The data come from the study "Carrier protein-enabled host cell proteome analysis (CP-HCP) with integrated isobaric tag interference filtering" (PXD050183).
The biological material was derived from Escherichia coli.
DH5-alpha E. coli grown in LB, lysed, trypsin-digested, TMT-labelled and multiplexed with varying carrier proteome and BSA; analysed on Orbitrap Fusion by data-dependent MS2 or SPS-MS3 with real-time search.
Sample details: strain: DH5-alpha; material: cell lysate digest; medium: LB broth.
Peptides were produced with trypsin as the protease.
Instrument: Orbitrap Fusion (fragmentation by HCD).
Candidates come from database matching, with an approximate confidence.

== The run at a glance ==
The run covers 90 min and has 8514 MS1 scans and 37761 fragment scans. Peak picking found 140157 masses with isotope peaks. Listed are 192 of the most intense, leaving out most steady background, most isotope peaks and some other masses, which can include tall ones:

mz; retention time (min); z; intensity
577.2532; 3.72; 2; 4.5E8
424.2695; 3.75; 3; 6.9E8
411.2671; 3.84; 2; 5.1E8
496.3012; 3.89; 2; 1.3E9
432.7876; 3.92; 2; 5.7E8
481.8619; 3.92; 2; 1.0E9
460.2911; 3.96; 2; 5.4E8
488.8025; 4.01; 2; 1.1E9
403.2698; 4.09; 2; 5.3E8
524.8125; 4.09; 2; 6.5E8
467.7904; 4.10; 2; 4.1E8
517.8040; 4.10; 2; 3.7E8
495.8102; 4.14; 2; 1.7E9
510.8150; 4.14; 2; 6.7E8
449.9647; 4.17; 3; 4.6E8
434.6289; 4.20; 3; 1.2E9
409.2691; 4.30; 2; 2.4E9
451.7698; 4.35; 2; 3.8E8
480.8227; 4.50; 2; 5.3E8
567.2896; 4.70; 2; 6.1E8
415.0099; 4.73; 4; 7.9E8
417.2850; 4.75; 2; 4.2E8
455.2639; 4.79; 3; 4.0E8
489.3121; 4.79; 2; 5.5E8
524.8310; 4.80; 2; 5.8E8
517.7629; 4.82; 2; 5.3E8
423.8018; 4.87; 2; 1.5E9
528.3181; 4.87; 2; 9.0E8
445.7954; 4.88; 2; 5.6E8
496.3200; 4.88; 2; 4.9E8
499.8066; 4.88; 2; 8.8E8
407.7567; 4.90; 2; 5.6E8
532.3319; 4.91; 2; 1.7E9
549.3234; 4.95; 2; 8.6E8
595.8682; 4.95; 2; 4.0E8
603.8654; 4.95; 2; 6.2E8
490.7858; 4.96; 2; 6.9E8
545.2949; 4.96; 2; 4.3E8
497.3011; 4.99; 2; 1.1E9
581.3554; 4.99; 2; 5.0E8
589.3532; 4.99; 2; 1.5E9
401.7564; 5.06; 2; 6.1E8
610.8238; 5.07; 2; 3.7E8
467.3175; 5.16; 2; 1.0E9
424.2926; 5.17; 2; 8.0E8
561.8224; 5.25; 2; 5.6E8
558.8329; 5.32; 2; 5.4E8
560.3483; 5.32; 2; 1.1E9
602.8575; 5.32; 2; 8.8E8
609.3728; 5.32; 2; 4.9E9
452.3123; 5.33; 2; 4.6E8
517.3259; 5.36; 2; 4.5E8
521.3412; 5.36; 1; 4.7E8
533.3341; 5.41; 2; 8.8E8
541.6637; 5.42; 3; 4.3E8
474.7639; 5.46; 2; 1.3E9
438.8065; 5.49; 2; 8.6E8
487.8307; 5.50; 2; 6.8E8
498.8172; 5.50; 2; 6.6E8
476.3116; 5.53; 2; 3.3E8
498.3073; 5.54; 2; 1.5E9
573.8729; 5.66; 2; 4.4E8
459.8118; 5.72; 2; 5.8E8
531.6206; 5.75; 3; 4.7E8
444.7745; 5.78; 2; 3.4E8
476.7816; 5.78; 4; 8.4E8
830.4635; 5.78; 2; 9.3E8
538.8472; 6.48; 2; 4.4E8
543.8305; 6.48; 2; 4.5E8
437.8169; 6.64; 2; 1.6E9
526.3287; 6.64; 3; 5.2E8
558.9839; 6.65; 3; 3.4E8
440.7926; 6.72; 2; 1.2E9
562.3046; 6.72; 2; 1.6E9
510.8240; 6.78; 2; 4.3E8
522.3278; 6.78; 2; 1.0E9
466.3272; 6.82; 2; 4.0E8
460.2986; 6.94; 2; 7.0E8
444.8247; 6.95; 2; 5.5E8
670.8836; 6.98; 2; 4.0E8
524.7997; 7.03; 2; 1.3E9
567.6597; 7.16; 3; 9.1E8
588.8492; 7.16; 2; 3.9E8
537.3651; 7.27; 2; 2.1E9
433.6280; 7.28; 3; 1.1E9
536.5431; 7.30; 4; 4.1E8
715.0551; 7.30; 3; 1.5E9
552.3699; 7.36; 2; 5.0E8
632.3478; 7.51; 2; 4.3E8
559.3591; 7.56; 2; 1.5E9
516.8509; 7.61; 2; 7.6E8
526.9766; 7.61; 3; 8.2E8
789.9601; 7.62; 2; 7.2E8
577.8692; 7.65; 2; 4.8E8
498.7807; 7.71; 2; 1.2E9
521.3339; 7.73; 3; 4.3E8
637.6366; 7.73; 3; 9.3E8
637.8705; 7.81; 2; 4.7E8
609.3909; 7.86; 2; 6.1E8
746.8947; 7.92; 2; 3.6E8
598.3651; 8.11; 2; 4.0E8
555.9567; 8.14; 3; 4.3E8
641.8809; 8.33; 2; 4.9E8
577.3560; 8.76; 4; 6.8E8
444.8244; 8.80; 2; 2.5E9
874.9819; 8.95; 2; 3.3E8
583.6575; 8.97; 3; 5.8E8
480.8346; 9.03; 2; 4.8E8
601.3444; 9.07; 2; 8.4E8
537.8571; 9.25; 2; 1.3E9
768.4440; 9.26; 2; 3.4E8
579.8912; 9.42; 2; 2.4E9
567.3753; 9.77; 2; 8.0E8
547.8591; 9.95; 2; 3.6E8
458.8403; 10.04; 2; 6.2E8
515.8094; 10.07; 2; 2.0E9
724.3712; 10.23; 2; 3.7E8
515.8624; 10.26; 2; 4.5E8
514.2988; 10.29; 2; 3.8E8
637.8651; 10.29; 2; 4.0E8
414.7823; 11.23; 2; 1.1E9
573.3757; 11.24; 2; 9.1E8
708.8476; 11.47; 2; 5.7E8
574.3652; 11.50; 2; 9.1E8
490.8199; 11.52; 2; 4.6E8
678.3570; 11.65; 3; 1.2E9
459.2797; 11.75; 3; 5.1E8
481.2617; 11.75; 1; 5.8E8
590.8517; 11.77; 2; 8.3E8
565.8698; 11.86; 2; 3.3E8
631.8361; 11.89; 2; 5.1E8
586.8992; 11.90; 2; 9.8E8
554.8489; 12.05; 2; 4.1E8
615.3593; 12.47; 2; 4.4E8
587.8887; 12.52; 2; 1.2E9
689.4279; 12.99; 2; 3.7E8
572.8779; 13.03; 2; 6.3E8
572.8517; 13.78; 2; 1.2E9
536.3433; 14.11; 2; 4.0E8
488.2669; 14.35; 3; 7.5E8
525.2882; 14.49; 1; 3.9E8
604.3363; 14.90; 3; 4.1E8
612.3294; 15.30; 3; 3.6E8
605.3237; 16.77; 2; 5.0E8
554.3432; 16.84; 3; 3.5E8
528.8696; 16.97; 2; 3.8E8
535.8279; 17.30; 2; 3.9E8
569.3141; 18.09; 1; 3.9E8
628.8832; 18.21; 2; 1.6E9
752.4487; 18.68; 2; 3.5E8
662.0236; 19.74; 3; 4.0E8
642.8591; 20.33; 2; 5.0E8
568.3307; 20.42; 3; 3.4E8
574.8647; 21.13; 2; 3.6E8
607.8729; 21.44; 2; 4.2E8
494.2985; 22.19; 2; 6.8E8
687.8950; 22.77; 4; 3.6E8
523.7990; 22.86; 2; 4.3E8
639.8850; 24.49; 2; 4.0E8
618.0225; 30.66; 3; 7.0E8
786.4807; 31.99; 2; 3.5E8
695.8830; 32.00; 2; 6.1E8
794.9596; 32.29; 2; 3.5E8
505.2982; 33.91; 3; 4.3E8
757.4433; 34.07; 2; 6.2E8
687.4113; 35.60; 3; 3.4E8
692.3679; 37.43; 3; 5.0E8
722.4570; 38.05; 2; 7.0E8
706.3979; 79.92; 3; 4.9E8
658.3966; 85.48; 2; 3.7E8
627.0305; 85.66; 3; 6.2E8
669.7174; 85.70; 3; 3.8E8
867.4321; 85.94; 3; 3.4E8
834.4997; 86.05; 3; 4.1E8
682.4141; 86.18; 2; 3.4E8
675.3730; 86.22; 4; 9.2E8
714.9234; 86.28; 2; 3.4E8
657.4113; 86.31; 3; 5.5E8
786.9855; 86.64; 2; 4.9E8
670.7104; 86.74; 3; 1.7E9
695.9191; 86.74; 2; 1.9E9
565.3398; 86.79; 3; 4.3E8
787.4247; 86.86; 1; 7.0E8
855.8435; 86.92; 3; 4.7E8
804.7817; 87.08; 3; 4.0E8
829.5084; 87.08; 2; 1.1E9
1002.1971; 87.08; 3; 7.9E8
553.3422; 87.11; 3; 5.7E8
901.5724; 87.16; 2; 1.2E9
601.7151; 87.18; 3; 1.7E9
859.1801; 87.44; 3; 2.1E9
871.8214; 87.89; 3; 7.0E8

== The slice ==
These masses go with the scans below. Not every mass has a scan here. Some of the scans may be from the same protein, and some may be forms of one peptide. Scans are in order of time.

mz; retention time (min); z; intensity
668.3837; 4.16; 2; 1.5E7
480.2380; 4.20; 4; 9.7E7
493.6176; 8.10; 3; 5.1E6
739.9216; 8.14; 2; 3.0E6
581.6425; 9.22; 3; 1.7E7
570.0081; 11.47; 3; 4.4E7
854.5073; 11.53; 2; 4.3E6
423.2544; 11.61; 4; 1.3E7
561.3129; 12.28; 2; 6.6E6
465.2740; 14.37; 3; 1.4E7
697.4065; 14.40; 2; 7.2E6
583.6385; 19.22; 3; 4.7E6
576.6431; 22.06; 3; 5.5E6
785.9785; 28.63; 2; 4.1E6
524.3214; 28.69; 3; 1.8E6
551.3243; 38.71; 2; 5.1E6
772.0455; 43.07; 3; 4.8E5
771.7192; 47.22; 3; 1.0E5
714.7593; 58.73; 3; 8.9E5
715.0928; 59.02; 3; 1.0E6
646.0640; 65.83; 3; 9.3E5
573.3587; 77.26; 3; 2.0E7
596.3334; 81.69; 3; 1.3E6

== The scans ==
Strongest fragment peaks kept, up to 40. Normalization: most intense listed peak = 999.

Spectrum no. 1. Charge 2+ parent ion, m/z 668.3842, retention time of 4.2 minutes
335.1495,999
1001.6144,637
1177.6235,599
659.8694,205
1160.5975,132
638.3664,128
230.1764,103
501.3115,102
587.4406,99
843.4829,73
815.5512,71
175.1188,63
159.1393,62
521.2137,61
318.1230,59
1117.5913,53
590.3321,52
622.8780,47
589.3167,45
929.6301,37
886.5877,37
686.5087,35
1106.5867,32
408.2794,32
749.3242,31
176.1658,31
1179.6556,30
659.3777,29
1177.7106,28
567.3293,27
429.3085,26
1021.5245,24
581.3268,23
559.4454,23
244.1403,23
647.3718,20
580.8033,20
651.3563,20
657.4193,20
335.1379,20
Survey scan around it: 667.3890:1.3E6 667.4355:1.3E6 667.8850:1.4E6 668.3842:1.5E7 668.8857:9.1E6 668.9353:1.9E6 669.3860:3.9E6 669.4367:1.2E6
Fragment annotation:
175.1188: y1+
335.1495: y2+
521.2137: y4+
749.3242: y6+
587.4406: b1+
686.5087: b2+
815.5512: b3+
886.5877: b4+
1001.6144: b5+
501.3115: b5++
581.3268: b6++
318.1230: y2-NH3+
559.4454: a1+
659.3777: precursor-H2O++
659.8694: precursor-NH3++
Putative IDs:
1. (tmt)-K(tmt)VEADC(cam)R: 0.99
Source protein: Large ribosomal subunit protein uL2 (rplB, P60424)

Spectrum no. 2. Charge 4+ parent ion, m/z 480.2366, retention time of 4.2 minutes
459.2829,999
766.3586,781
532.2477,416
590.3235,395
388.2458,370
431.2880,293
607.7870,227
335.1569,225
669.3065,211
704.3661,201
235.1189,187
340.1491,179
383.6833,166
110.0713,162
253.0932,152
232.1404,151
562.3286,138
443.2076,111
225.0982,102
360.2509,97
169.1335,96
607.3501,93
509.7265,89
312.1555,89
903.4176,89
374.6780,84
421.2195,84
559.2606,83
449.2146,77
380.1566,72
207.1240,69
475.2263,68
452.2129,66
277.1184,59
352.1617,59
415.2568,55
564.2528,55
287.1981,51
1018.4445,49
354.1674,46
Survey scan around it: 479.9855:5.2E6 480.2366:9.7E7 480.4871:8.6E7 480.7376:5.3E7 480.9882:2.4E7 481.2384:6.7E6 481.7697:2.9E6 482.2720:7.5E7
Fragment annotation:
232.1404: y2+
475.2263: y5+
532.2477: y6+
669.3065: y7+
335.1569: y7++
766.3586: y8+
383.6833: y8++
903.4176: y9+
452.2129: y9++
1018.4445: y10+
509.7265: y10++
559.2606: y11++
607.7870: y12++
590.3235: b4+
704.3661: b5+
374.6780: y8-H2O++
443.2076: y9-H2O++
207.1240: int HP-CO
225.0982: int DH-CO
235.1189: int HP
253.0932: int DH
312.1555: int PVD
352.1617: int VDH
449.2146: int PVDH
110.0713: Imm-H
Putative IDs:
1. (tmt)-GTAMNPVDHPHGGGEGR: 0.99
Source protein: Large ribosomal subunit protein uL2 (rplB, P60424)

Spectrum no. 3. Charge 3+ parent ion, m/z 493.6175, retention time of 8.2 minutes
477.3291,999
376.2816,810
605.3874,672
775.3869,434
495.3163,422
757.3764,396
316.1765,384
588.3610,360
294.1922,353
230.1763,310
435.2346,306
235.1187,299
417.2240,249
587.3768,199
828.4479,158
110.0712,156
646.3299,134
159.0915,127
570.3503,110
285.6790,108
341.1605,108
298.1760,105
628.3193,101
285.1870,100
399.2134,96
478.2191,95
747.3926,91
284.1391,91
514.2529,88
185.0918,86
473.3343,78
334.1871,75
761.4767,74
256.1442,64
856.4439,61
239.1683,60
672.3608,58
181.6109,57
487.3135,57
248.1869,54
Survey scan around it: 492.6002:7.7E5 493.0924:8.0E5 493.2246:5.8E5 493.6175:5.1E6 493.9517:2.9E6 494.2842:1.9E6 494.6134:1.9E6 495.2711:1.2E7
Fragment annotation:
376.2816: y1+
477.3291: y2+
239.1683: y2++
605.3874: y3+
761.4767: y5+
235.1187: b2+
334.1871: b3+
435.2346: b4+
775.3869: b7+
587.3768: y3-H2O+
588.3610: y3-NH3+
294.1922: y3-H2O++
316.1765: b3-H2O+
417.2240: b4-H2O+
757.3764: b7-H2O+
856.4439: b8-H2O+
256.1442: int PW-CO
284.1391: int PW
298.1760: int PVT
341.1605: int PWG
110.0712: Imm-H
159.0915: Imm-W
Putative IDs:
1. HPVTPWGVQTK(tmt): 0.99
Source protein: Large ribosomal subunit protein uL2 (rplB, P60424)

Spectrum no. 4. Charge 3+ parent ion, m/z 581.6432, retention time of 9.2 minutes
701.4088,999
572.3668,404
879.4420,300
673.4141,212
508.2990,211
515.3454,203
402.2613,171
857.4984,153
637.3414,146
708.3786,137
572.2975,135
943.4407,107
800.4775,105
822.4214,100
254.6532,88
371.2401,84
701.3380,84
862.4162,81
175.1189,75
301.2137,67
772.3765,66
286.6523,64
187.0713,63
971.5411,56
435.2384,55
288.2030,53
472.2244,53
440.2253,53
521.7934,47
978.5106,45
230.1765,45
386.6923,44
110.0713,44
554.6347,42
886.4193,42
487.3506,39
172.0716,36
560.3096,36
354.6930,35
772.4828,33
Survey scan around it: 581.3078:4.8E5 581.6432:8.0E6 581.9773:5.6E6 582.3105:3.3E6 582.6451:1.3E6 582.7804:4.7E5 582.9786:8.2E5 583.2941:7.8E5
Fragment annotation:
175.1189: y1+
288.2030: y2+
435.2384: y3+
572.2975: y4+
286.6523: y4++
701.3380: y5+
772.3765: y6+
386.6923: y6++
886.4193: y7+
943.4407: y8+
472.2244: y8++
701.4088: b5+
800.4775: b6+
857.4984: b7+
971.5411: b8+
371.2401: y3-CH4SO+
508.2990: y4-CH4SO+
254.6532: y4-CH4SO++
637.3414: y5-CH4SO+
708.3786: y6-CH4SO+
354.6930: y6-CH4SO++
822.4214: y7-CH4SO+
879.4420: y8-CH4SO+
440.2253: y8-CH4SO++
978.5106: y9-CH4SO+
560.3096: precursor-CH4SO+++
172.0716: int GN
187.0713: int GE
110.0713: Imm-H
Putative IDs:
1. (tmt)-ATLGEVGNAEHM(ox)LR: 0.99
Source protein: Large ribosomal subunit protein uL2 (rplB, P60424)

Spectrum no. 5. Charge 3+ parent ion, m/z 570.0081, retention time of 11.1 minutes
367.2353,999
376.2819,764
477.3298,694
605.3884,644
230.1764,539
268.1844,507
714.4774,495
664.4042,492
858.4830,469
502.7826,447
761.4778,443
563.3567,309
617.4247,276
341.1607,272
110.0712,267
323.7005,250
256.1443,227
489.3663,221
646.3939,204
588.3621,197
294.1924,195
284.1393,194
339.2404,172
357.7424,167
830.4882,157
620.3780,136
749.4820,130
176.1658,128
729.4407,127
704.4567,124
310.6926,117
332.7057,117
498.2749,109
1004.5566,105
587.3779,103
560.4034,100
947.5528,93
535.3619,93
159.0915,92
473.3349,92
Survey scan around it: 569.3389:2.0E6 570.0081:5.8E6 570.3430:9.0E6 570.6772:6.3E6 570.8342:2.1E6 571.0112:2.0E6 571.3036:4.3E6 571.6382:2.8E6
Compared with scan 3, this peptide measures about 229.17 Da heavier. The peaks in common include scan 3's y1+, y2+, y3+ and y5+. Moved by the same mass: scan 3's b3+ to 563.3567, b4+ to 664.4042, b7+ to 1004.5566.
Fragment annotation:
376.2819: y1+
477.3298: y2+
605.3884: y3+
704.4567: y4+
761.4778: y5+
947.5528: y6+
367.2353: b1+
563.3567: b3+
664.4042: b4+
332.7057: b4++
1004.5566: b7+
502.7826: b7++
587.3779: y3-H2O+
588.3621: y3-NH3+
294.1924: y3-H2O++
646.3939: b4-H2O+
323.7005: b4-H2O++
339.2404: a1+
535.3619: a3+
110.0712: Imm-H
159.0915: Imm-W
Putative IDs:
1. (tmt)-HPVTPWGVQTK(tmt): 0.99
Source protein: Large ribosomal subunit protein uL2 (rplB, P60424)

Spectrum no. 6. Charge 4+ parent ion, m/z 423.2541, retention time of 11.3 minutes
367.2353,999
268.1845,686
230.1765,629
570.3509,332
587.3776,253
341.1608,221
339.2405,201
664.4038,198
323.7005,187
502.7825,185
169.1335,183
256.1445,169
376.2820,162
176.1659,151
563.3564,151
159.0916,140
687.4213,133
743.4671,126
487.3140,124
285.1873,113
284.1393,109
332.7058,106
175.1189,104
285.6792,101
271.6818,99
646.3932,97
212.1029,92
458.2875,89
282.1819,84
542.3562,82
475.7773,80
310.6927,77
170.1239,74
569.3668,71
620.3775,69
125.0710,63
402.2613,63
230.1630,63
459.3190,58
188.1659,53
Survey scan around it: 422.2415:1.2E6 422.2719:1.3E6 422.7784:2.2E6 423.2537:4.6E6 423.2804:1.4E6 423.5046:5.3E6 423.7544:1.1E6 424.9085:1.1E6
Compared with scan 5, the neutral mass is about 18.02 Da lighter. The peaks in common include that scan's b1+, b3+, b4+, b4++, b7++ and y1+. Moved by the same mass: that scan's y2+ to 459.3190, y3+ to 587.3776, y5+ to 743.4671.
Fragment annotation:
376.2820: y1+
459.3190: y2+
230.1630: y2++
587.3776: y3+
743.4671: y5+
367.2353: b1+
563.3564: b3+
282.1819: b3++
664.4038: b4+
332.7058: b4++
502.7825: b7++
569.3668: y3-H2O+
570.3509: y3-NH3+
285.1873: y3-H2O++
285.6792: y3-NH3++
646.3932: b4-H2O+
323.7005: b4-H2O++
339.2405: a1+
159.0916: Imm-W
Putative IDs:
1. (tmt)-HPVTPWGVQT(-h2o)K(tmt): 0.90
Source protein: Large ribosomal subunit protein uL2 (rplB, P60424)

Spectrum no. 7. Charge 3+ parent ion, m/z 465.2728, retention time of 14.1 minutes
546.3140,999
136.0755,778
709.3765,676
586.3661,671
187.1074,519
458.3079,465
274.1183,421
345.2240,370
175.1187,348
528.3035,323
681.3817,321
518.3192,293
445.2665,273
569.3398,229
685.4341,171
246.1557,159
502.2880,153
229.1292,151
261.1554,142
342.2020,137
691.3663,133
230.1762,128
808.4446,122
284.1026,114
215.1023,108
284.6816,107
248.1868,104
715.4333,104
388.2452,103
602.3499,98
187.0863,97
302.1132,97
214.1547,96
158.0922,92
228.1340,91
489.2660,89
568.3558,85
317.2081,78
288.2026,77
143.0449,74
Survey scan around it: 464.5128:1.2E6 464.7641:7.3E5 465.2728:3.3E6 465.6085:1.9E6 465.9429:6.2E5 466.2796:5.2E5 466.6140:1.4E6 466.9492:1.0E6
Fragment annotation:
175.1187: y1+
246.1557: y2+
345.2240: y3+
458.3079: y4+
586.3661: y5+
685.4341: y6+
317.2081: b1+
388.2452: b2+
445.2665: b3+
546.3140: b4+
709.3765: b5+
808.4446: b6+
158.0922: y1-NH3+
229.1292: y2-NH3+
569.3398: y5-NH3+
528.3035: b4-H2O+
691.3663: b5-H2O+
681.3817: a5+
228.1340: int VQ
136.0755: Imm-Y
Putative IDs:
1. (tmt)-SAGTYVQIVAR: 0.99
Source protein: Large ribosomal subunit protein uL2 (rplB, P60424)

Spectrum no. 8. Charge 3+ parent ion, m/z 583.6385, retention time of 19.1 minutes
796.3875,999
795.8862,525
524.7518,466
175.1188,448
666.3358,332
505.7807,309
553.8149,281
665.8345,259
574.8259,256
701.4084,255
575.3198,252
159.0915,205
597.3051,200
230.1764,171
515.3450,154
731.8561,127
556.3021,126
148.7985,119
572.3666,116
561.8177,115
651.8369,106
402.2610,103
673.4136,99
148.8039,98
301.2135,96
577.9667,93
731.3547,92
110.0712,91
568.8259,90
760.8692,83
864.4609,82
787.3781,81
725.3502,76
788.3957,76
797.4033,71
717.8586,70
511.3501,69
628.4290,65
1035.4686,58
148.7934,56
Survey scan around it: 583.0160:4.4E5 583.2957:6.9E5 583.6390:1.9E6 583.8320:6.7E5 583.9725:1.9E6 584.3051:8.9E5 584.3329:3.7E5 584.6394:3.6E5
Fragment annotation: none made
Putative IDs: none found

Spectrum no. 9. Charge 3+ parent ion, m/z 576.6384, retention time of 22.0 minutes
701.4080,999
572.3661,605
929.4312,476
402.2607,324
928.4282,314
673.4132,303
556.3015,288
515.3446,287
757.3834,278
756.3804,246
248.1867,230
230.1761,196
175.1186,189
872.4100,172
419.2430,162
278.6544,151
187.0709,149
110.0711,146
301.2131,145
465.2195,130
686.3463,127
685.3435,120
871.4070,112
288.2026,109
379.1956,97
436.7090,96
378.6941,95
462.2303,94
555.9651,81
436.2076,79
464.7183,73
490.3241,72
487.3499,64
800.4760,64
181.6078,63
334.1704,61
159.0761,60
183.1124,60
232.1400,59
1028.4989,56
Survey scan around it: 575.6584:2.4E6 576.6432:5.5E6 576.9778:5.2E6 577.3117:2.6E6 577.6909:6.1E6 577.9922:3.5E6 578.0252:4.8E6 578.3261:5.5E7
Relative to scan 4, the neutral mass is about 15.01 Da lighter. Shared peaks include that scan's b5+, b6+, y1+ and y2+. Moved by the same mass, divided by the ion's charge: scan 4's y7+ to 871.4070, y8+ to 928.4282, y8++ to 464.7183.
Fragment annotation:
175.1186: y1+
288.2026: y2+
419.2430: y3+
556.3015: y4+
278.6544: y4++
685.3435: y5+
756.3804: y6+
378.6941: y6++
871.4070: y7+
436.2076: y7++
928.4282: y8+
464.7183: y8++
701.4080: b5+
800.4760: b6+
334.1704: y5-H2O++
159.0761: int GE-CO
187.0709: int GE
110.0711: Imm-H
Putative IDs:
1. (tmt)-ATLGEVGN(deam)AEHMLR: 0.99
Source protein: Large ribosomal subunit protein uL2 (rplB, P60424)

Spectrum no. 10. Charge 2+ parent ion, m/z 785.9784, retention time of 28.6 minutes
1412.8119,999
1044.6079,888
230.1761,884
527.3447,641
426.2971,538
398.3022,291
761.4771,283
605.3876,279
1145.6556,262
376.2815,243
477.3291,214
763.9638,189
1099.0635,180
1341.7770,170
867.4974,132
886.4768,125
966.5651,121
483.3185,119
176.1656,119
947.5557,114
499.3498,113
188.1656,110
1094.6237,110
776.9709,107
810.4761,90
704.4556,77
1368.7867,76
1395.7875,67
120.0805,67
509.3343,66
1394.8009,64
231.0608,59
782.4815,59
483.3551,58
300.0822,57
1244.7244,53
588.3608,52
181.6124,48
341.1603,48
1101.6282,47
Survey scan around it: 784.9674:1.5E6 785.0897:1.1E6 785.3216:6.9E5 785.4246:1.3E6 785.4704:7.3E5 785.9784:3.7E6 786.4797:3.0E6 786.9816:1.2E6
Relative to scan 3, this peptide measures about 92.11 Da heavier. Recurring here: scan 3's y1+, y2+, y3+ and y5+. Shifted by that mass: scan 3's b3+ to 426.2971 (b2+ here), b4+ to 527.3447 (b3+ here), b7+ to 867.4974 (b6+ here).
Fragment annotation:
376.2815: y1+
477.3291: y2+
605.3876: y3+
704.4556: y4+
761.4771: y5+
947.5557: y6+
1044.6079: y7+
1145.6556: y8+
1244.7244: y9+
426.2971: b2+
527.3447: b3+
810.4761: b5+
867.4974: b6+
966.5651: b7+
1094.6237: b8+
588.3608: y3-NH3+
509.3343: b3-H2O+
398.3022: a2+
499.3498: a3+
782.4815: a5+
776.9709: precursor-H2O++
341.1603: int PWG
Putative IDs:
1. (tmt)-PVTPWGVQTK(tmt): 0.99
Source protein: Large ribosomal subunit protein uL2 (rplB, P60424)

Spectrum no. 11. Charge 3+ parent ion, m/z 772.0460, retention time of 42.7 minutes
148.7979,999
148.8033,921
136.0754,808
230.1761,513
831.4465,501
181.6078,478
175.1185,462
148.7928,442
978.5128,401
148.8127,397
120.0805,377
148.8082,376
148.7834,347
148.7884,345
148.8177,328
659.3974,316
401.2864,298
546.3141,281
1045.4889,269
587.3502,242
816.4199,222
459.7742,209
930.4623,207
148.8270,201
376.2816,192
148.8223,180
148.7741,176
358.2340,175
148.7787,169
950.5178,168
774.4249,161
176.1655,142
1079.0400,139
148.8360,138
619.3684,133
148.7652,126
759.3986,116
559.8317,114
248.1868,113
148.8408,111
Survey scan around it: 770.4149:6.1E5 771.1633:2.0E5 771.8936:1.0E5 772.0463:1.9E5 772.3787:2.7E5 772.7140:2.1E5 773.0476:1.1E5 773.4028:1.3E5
Fragment annotation:
175.1185: y1+
401.2864: y3+
587.3502: y5+
759.3986: y7+
816.4199: y8+
930.4623: y9+
1045.4889: y10+
659.3974: b4+
774.4249: b5+
831.4465: b6+
978.5128: b7+
950.5178: a7+
120.0805: Imm-F
136.0754: Imm-Y
Putative IDs:
1. (tmt)-QTSLN(deam)GFYQDNGGDADLLR: 0.99
Source protein: Cell division protein ZapD (zapD, Q8X988)

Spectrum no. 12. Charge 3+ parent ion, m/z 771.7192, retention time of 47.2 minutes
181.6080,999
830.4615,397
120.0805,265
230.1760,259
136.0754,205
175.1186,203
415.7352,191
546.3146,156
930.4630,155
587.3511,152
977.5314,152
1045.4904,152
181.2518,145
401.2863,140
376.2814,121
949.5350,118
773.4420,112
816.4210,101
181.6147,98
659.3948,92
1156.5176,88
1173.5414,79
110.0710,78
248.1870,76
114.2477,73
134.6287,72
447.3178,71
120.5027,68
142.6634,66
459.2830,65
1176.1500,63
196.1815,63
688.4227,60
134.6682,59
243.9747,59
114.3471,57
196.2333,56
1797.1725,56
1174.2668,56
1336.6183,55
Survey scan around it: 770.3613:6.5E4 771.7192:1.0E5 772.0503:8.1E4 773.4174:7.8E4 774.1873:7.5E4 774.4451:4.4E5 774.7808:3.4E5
Relative to scan 11, this peptide measures about 0.98 Da lighter. The peaks in common include scan 11's b4+, y1+, y3+, y5+, y8+, y9+ and y10+. Moved by the same mass: scan 11's b5+ to 773.4420, b6+ to 830.4615, b7+ to 977.5314.
Fragment annotation:
175.1186: y1+
401.2863: y3+
587.3511: y5+
816.4210: y8+
930.4630: y9+
1045.4904: y10+
1173.5414: y11+
1336.6183: y12+
459.2830: b2+
546.3146: b3+
659.3948: b4+
773.4420: b5+
830.4615: b6+
977.5314: b7+
1156.5176: y11-NH3+
949.5350: a7+
120.0805: Imm-F
136.0754: Imm-Y
Putative IDs:
1. (tmt)-QTSLNGFYQDNGGDADLLR: 0.99
Source protein: Cell division protein ZapD (zapD, Q8X988)

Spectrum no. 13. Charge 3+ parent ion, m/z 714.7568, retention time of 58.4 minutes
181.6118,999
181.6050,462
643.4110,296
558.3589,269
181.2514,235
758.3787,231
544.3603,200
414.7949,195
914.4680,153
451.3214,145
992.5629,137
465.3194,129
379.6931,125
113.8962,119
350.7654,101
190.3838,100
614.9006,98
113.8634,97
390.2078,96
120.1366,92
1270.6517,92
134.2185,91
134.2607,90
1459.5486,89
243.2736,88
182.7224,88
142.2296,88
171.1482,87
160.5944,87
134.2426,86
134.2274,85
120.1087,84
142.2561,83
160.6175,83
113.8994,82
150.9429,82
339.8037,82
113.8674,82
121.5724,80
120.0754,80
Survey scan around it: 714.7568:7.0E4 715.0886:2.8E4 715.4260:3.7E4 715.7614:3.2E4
Fragment annotation:
390.2078: y3+
758.3787: y7+
379.6931: y7++
914.4680: y9+
350.7654: b2++
414.7949: b3++
465.3194: b4++
558.3589: b5++
614.9006: b6++
643.4110: b7++
Putative IDs:
1. (tmt)-K(tmt)LQTWIGVPGVDQSR: 0.99
Source protein: Cell division protein ZapD (zapD, Q8X988)

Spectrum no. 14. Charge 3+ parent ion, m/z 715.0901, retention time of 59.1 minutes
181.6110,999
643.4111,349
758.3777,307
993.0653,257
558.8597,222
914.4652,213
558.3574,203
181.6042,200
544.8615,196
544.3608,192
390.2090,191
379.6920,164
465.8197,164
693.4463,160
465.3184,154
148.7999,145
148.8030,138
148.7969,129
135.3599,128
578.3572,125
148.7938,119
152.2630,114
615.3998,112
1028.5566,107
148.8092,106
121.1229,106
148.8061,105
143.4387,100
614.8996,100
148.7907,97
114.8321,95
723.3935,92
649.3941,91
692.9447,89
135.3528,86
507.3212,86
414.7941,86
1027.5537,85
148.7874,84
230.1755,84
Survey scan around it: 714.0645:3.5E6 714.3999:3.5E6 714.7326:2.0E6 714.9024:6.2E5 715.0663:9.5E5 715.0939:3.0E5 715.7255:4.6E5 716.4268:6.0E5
Fragment annotation:
390.2090: y3+
758.3777: y7+
379.6920: y7++
914.4652: y9+
1027.5537: y10+
414.7941: b3++
465.3184: b4++
558.3574: b5++
614.8996: b6++
643.4111: b7++
692.9447: b8++
465.8197: b4++ isotope
558.8597: b5++ isotope
615.3998: b6++ isotope
693.4463: b8++ isotope
1028.5566: y10+ isotope
Putative IDs:
1. (tmt)-K(tmt)LQTWIGVPGVDQSR picked at isotope +1: 0.99
Source protein: Cell division protein ZapD (zapD, Q8X988)

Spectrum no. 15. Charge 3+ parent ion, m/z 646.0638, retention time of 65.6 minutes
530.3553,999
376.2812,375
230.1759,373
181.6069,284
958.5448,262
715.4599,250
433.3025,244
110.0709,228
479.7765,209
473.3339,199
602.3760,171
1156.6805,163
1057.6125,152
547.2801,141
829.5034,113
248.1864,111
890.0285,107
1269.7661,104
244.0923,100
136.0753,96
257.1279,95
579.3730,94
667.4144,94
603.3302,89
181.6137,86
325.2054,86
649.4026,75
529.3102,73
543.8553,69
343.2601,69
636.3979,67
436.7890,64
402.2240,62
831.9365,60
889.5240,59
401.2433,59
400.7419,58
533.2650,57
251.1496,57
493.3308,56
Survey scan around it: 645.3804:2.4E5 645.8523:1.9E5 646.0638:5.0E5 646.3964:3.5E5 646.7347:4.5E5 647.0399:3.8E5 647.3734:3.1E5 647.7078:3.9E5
Fragment annotation:
376.2812: y1+
433.3025: y2+
530.3553: y3+
667.4144: y4+
343.2601: b1+
602.3760: b4+
715.4599: b5+
829.5034: b6+
958.5448: b7+
1057.6125: b8+
1156.6805: b9+
1269.7661: b10+
649.4026: y4-H2O+
244.0923: int NE
251.1496: int LH
110.0709: Imm-H
Putative IDs:
1. (tmt)-ISTAINEVVLHPGK(tmt): 0.99
Source protein: NAD kinase (nadK, P58057)

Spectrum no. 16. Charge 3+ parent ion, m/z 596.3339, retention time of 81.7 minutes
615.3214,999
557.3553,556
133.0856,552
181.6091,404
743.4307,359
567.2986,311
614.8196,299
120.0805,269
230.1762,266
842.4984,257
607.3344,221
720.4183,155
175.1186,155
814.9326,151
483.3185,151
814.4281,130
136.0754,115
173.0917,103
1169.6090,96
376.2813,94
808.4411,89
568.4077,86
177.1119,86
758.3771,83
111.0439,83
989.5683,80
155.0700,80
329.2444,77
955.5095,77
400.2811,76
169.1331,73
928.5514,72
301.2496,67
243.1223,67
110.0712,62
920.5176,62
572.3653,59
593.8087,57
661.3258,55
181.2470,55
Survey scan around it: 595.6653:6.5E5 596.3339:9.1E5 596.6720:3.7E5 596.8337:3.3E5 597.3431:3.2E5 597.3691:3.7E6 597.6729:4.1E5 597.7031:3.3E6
Fragment annotation:
175.1186: y1+
661.3258: y6+
758.3771: y7+
572.3653: b3+
928.5514: b6+
Putative IDs:
1. (tmt)-LQTWIGVPGVDQSR picked at isotope +2: 0.45
Source protein: Cell division protein ZapD (zapD, Q8X988), if the peptide is right

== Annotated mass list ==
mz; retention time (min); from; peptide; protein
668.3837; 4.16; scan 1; (tmt)-K(tmt)VEADC(cam)R; rplB
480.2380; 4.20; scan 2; (tmt)-GTAMNPVDHPHGGGEGR; rplB
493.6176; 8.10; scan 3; HPVTPWGVQTK(tmt); rplB
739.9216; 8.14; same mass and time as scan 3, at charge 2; HPVTPWGVQTK(tmt); rplB
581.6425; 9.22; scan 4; (tmt)-ATLGEVGNAEHM(ox)LR; rplB
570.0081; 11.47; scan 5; (tmt)-HPVTPWGVQTK(tmt); rplB
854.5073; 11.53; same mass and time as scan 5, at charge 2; (tmt)-HPVTPWGVQTK(tmt); rplB
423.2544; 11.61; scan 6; (tmt)-HPVTPWGVQT(-h2o)K(tmt); rplB
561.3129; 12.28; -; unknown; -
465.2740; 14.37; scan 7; (tmt)-SAGTYVQIVAR; rplB
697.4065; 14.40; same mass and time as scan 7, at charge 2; (tmt)-SAGTYVQIVAR; rplB
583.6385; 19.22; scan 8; unknown; -
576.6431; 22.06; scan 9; (tmt)-ATLGEVGN(deam)AEHMLR; rplB
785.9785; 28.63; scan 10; (tmt)-PVTPWGVQTK(tmt); rplB
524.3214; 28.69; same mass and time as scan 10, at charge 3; (tmt)-PVTPWGVQTK(tmt); rplB
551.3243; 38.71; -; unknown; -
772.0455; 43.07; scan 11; (tmt)-QTSLN(deam)GFYQDNGGDADLLR; zapD
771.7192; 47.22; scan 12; (tmt)-QTSLNGFYQDNGGDADLLR; zapD
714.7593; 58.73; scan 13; (tmt)-K(tmt)LQTWIGVPGVDQSR; zapD
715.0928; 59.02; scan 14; (tmt)-K(tmt)LQTWIGVPGVDQSR picked at isotope +1; zapD
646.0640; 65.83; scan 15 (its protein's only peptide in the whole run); (tmt)-ISTAINEVVLHPGK(tmt); nadK (rests on one peptide)
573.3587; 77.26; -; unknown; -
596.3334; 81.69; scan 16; (tmt)-LQTWIGVPGVDQSR picked at isotope +2 (only a guess); zapD, if the peptide is right

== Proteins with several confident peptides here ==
- Scans 1, 2, 3, 4, 5, 6, 7, 9 and 10: 6 peptides of Large ribosomal subunit protein uL2 (rplB, P60424). These scans cover residues 157-167, 183-203, 222-238 and 243-253 of its 273 residues.
- Scans 11, 12, 13 and 14: 2 peptides of Cell division protein ZapD (zapD, Q8X988). These scans cover residues 73-87 and 184-202 of its 247 residues. Scan 16 may belong here too.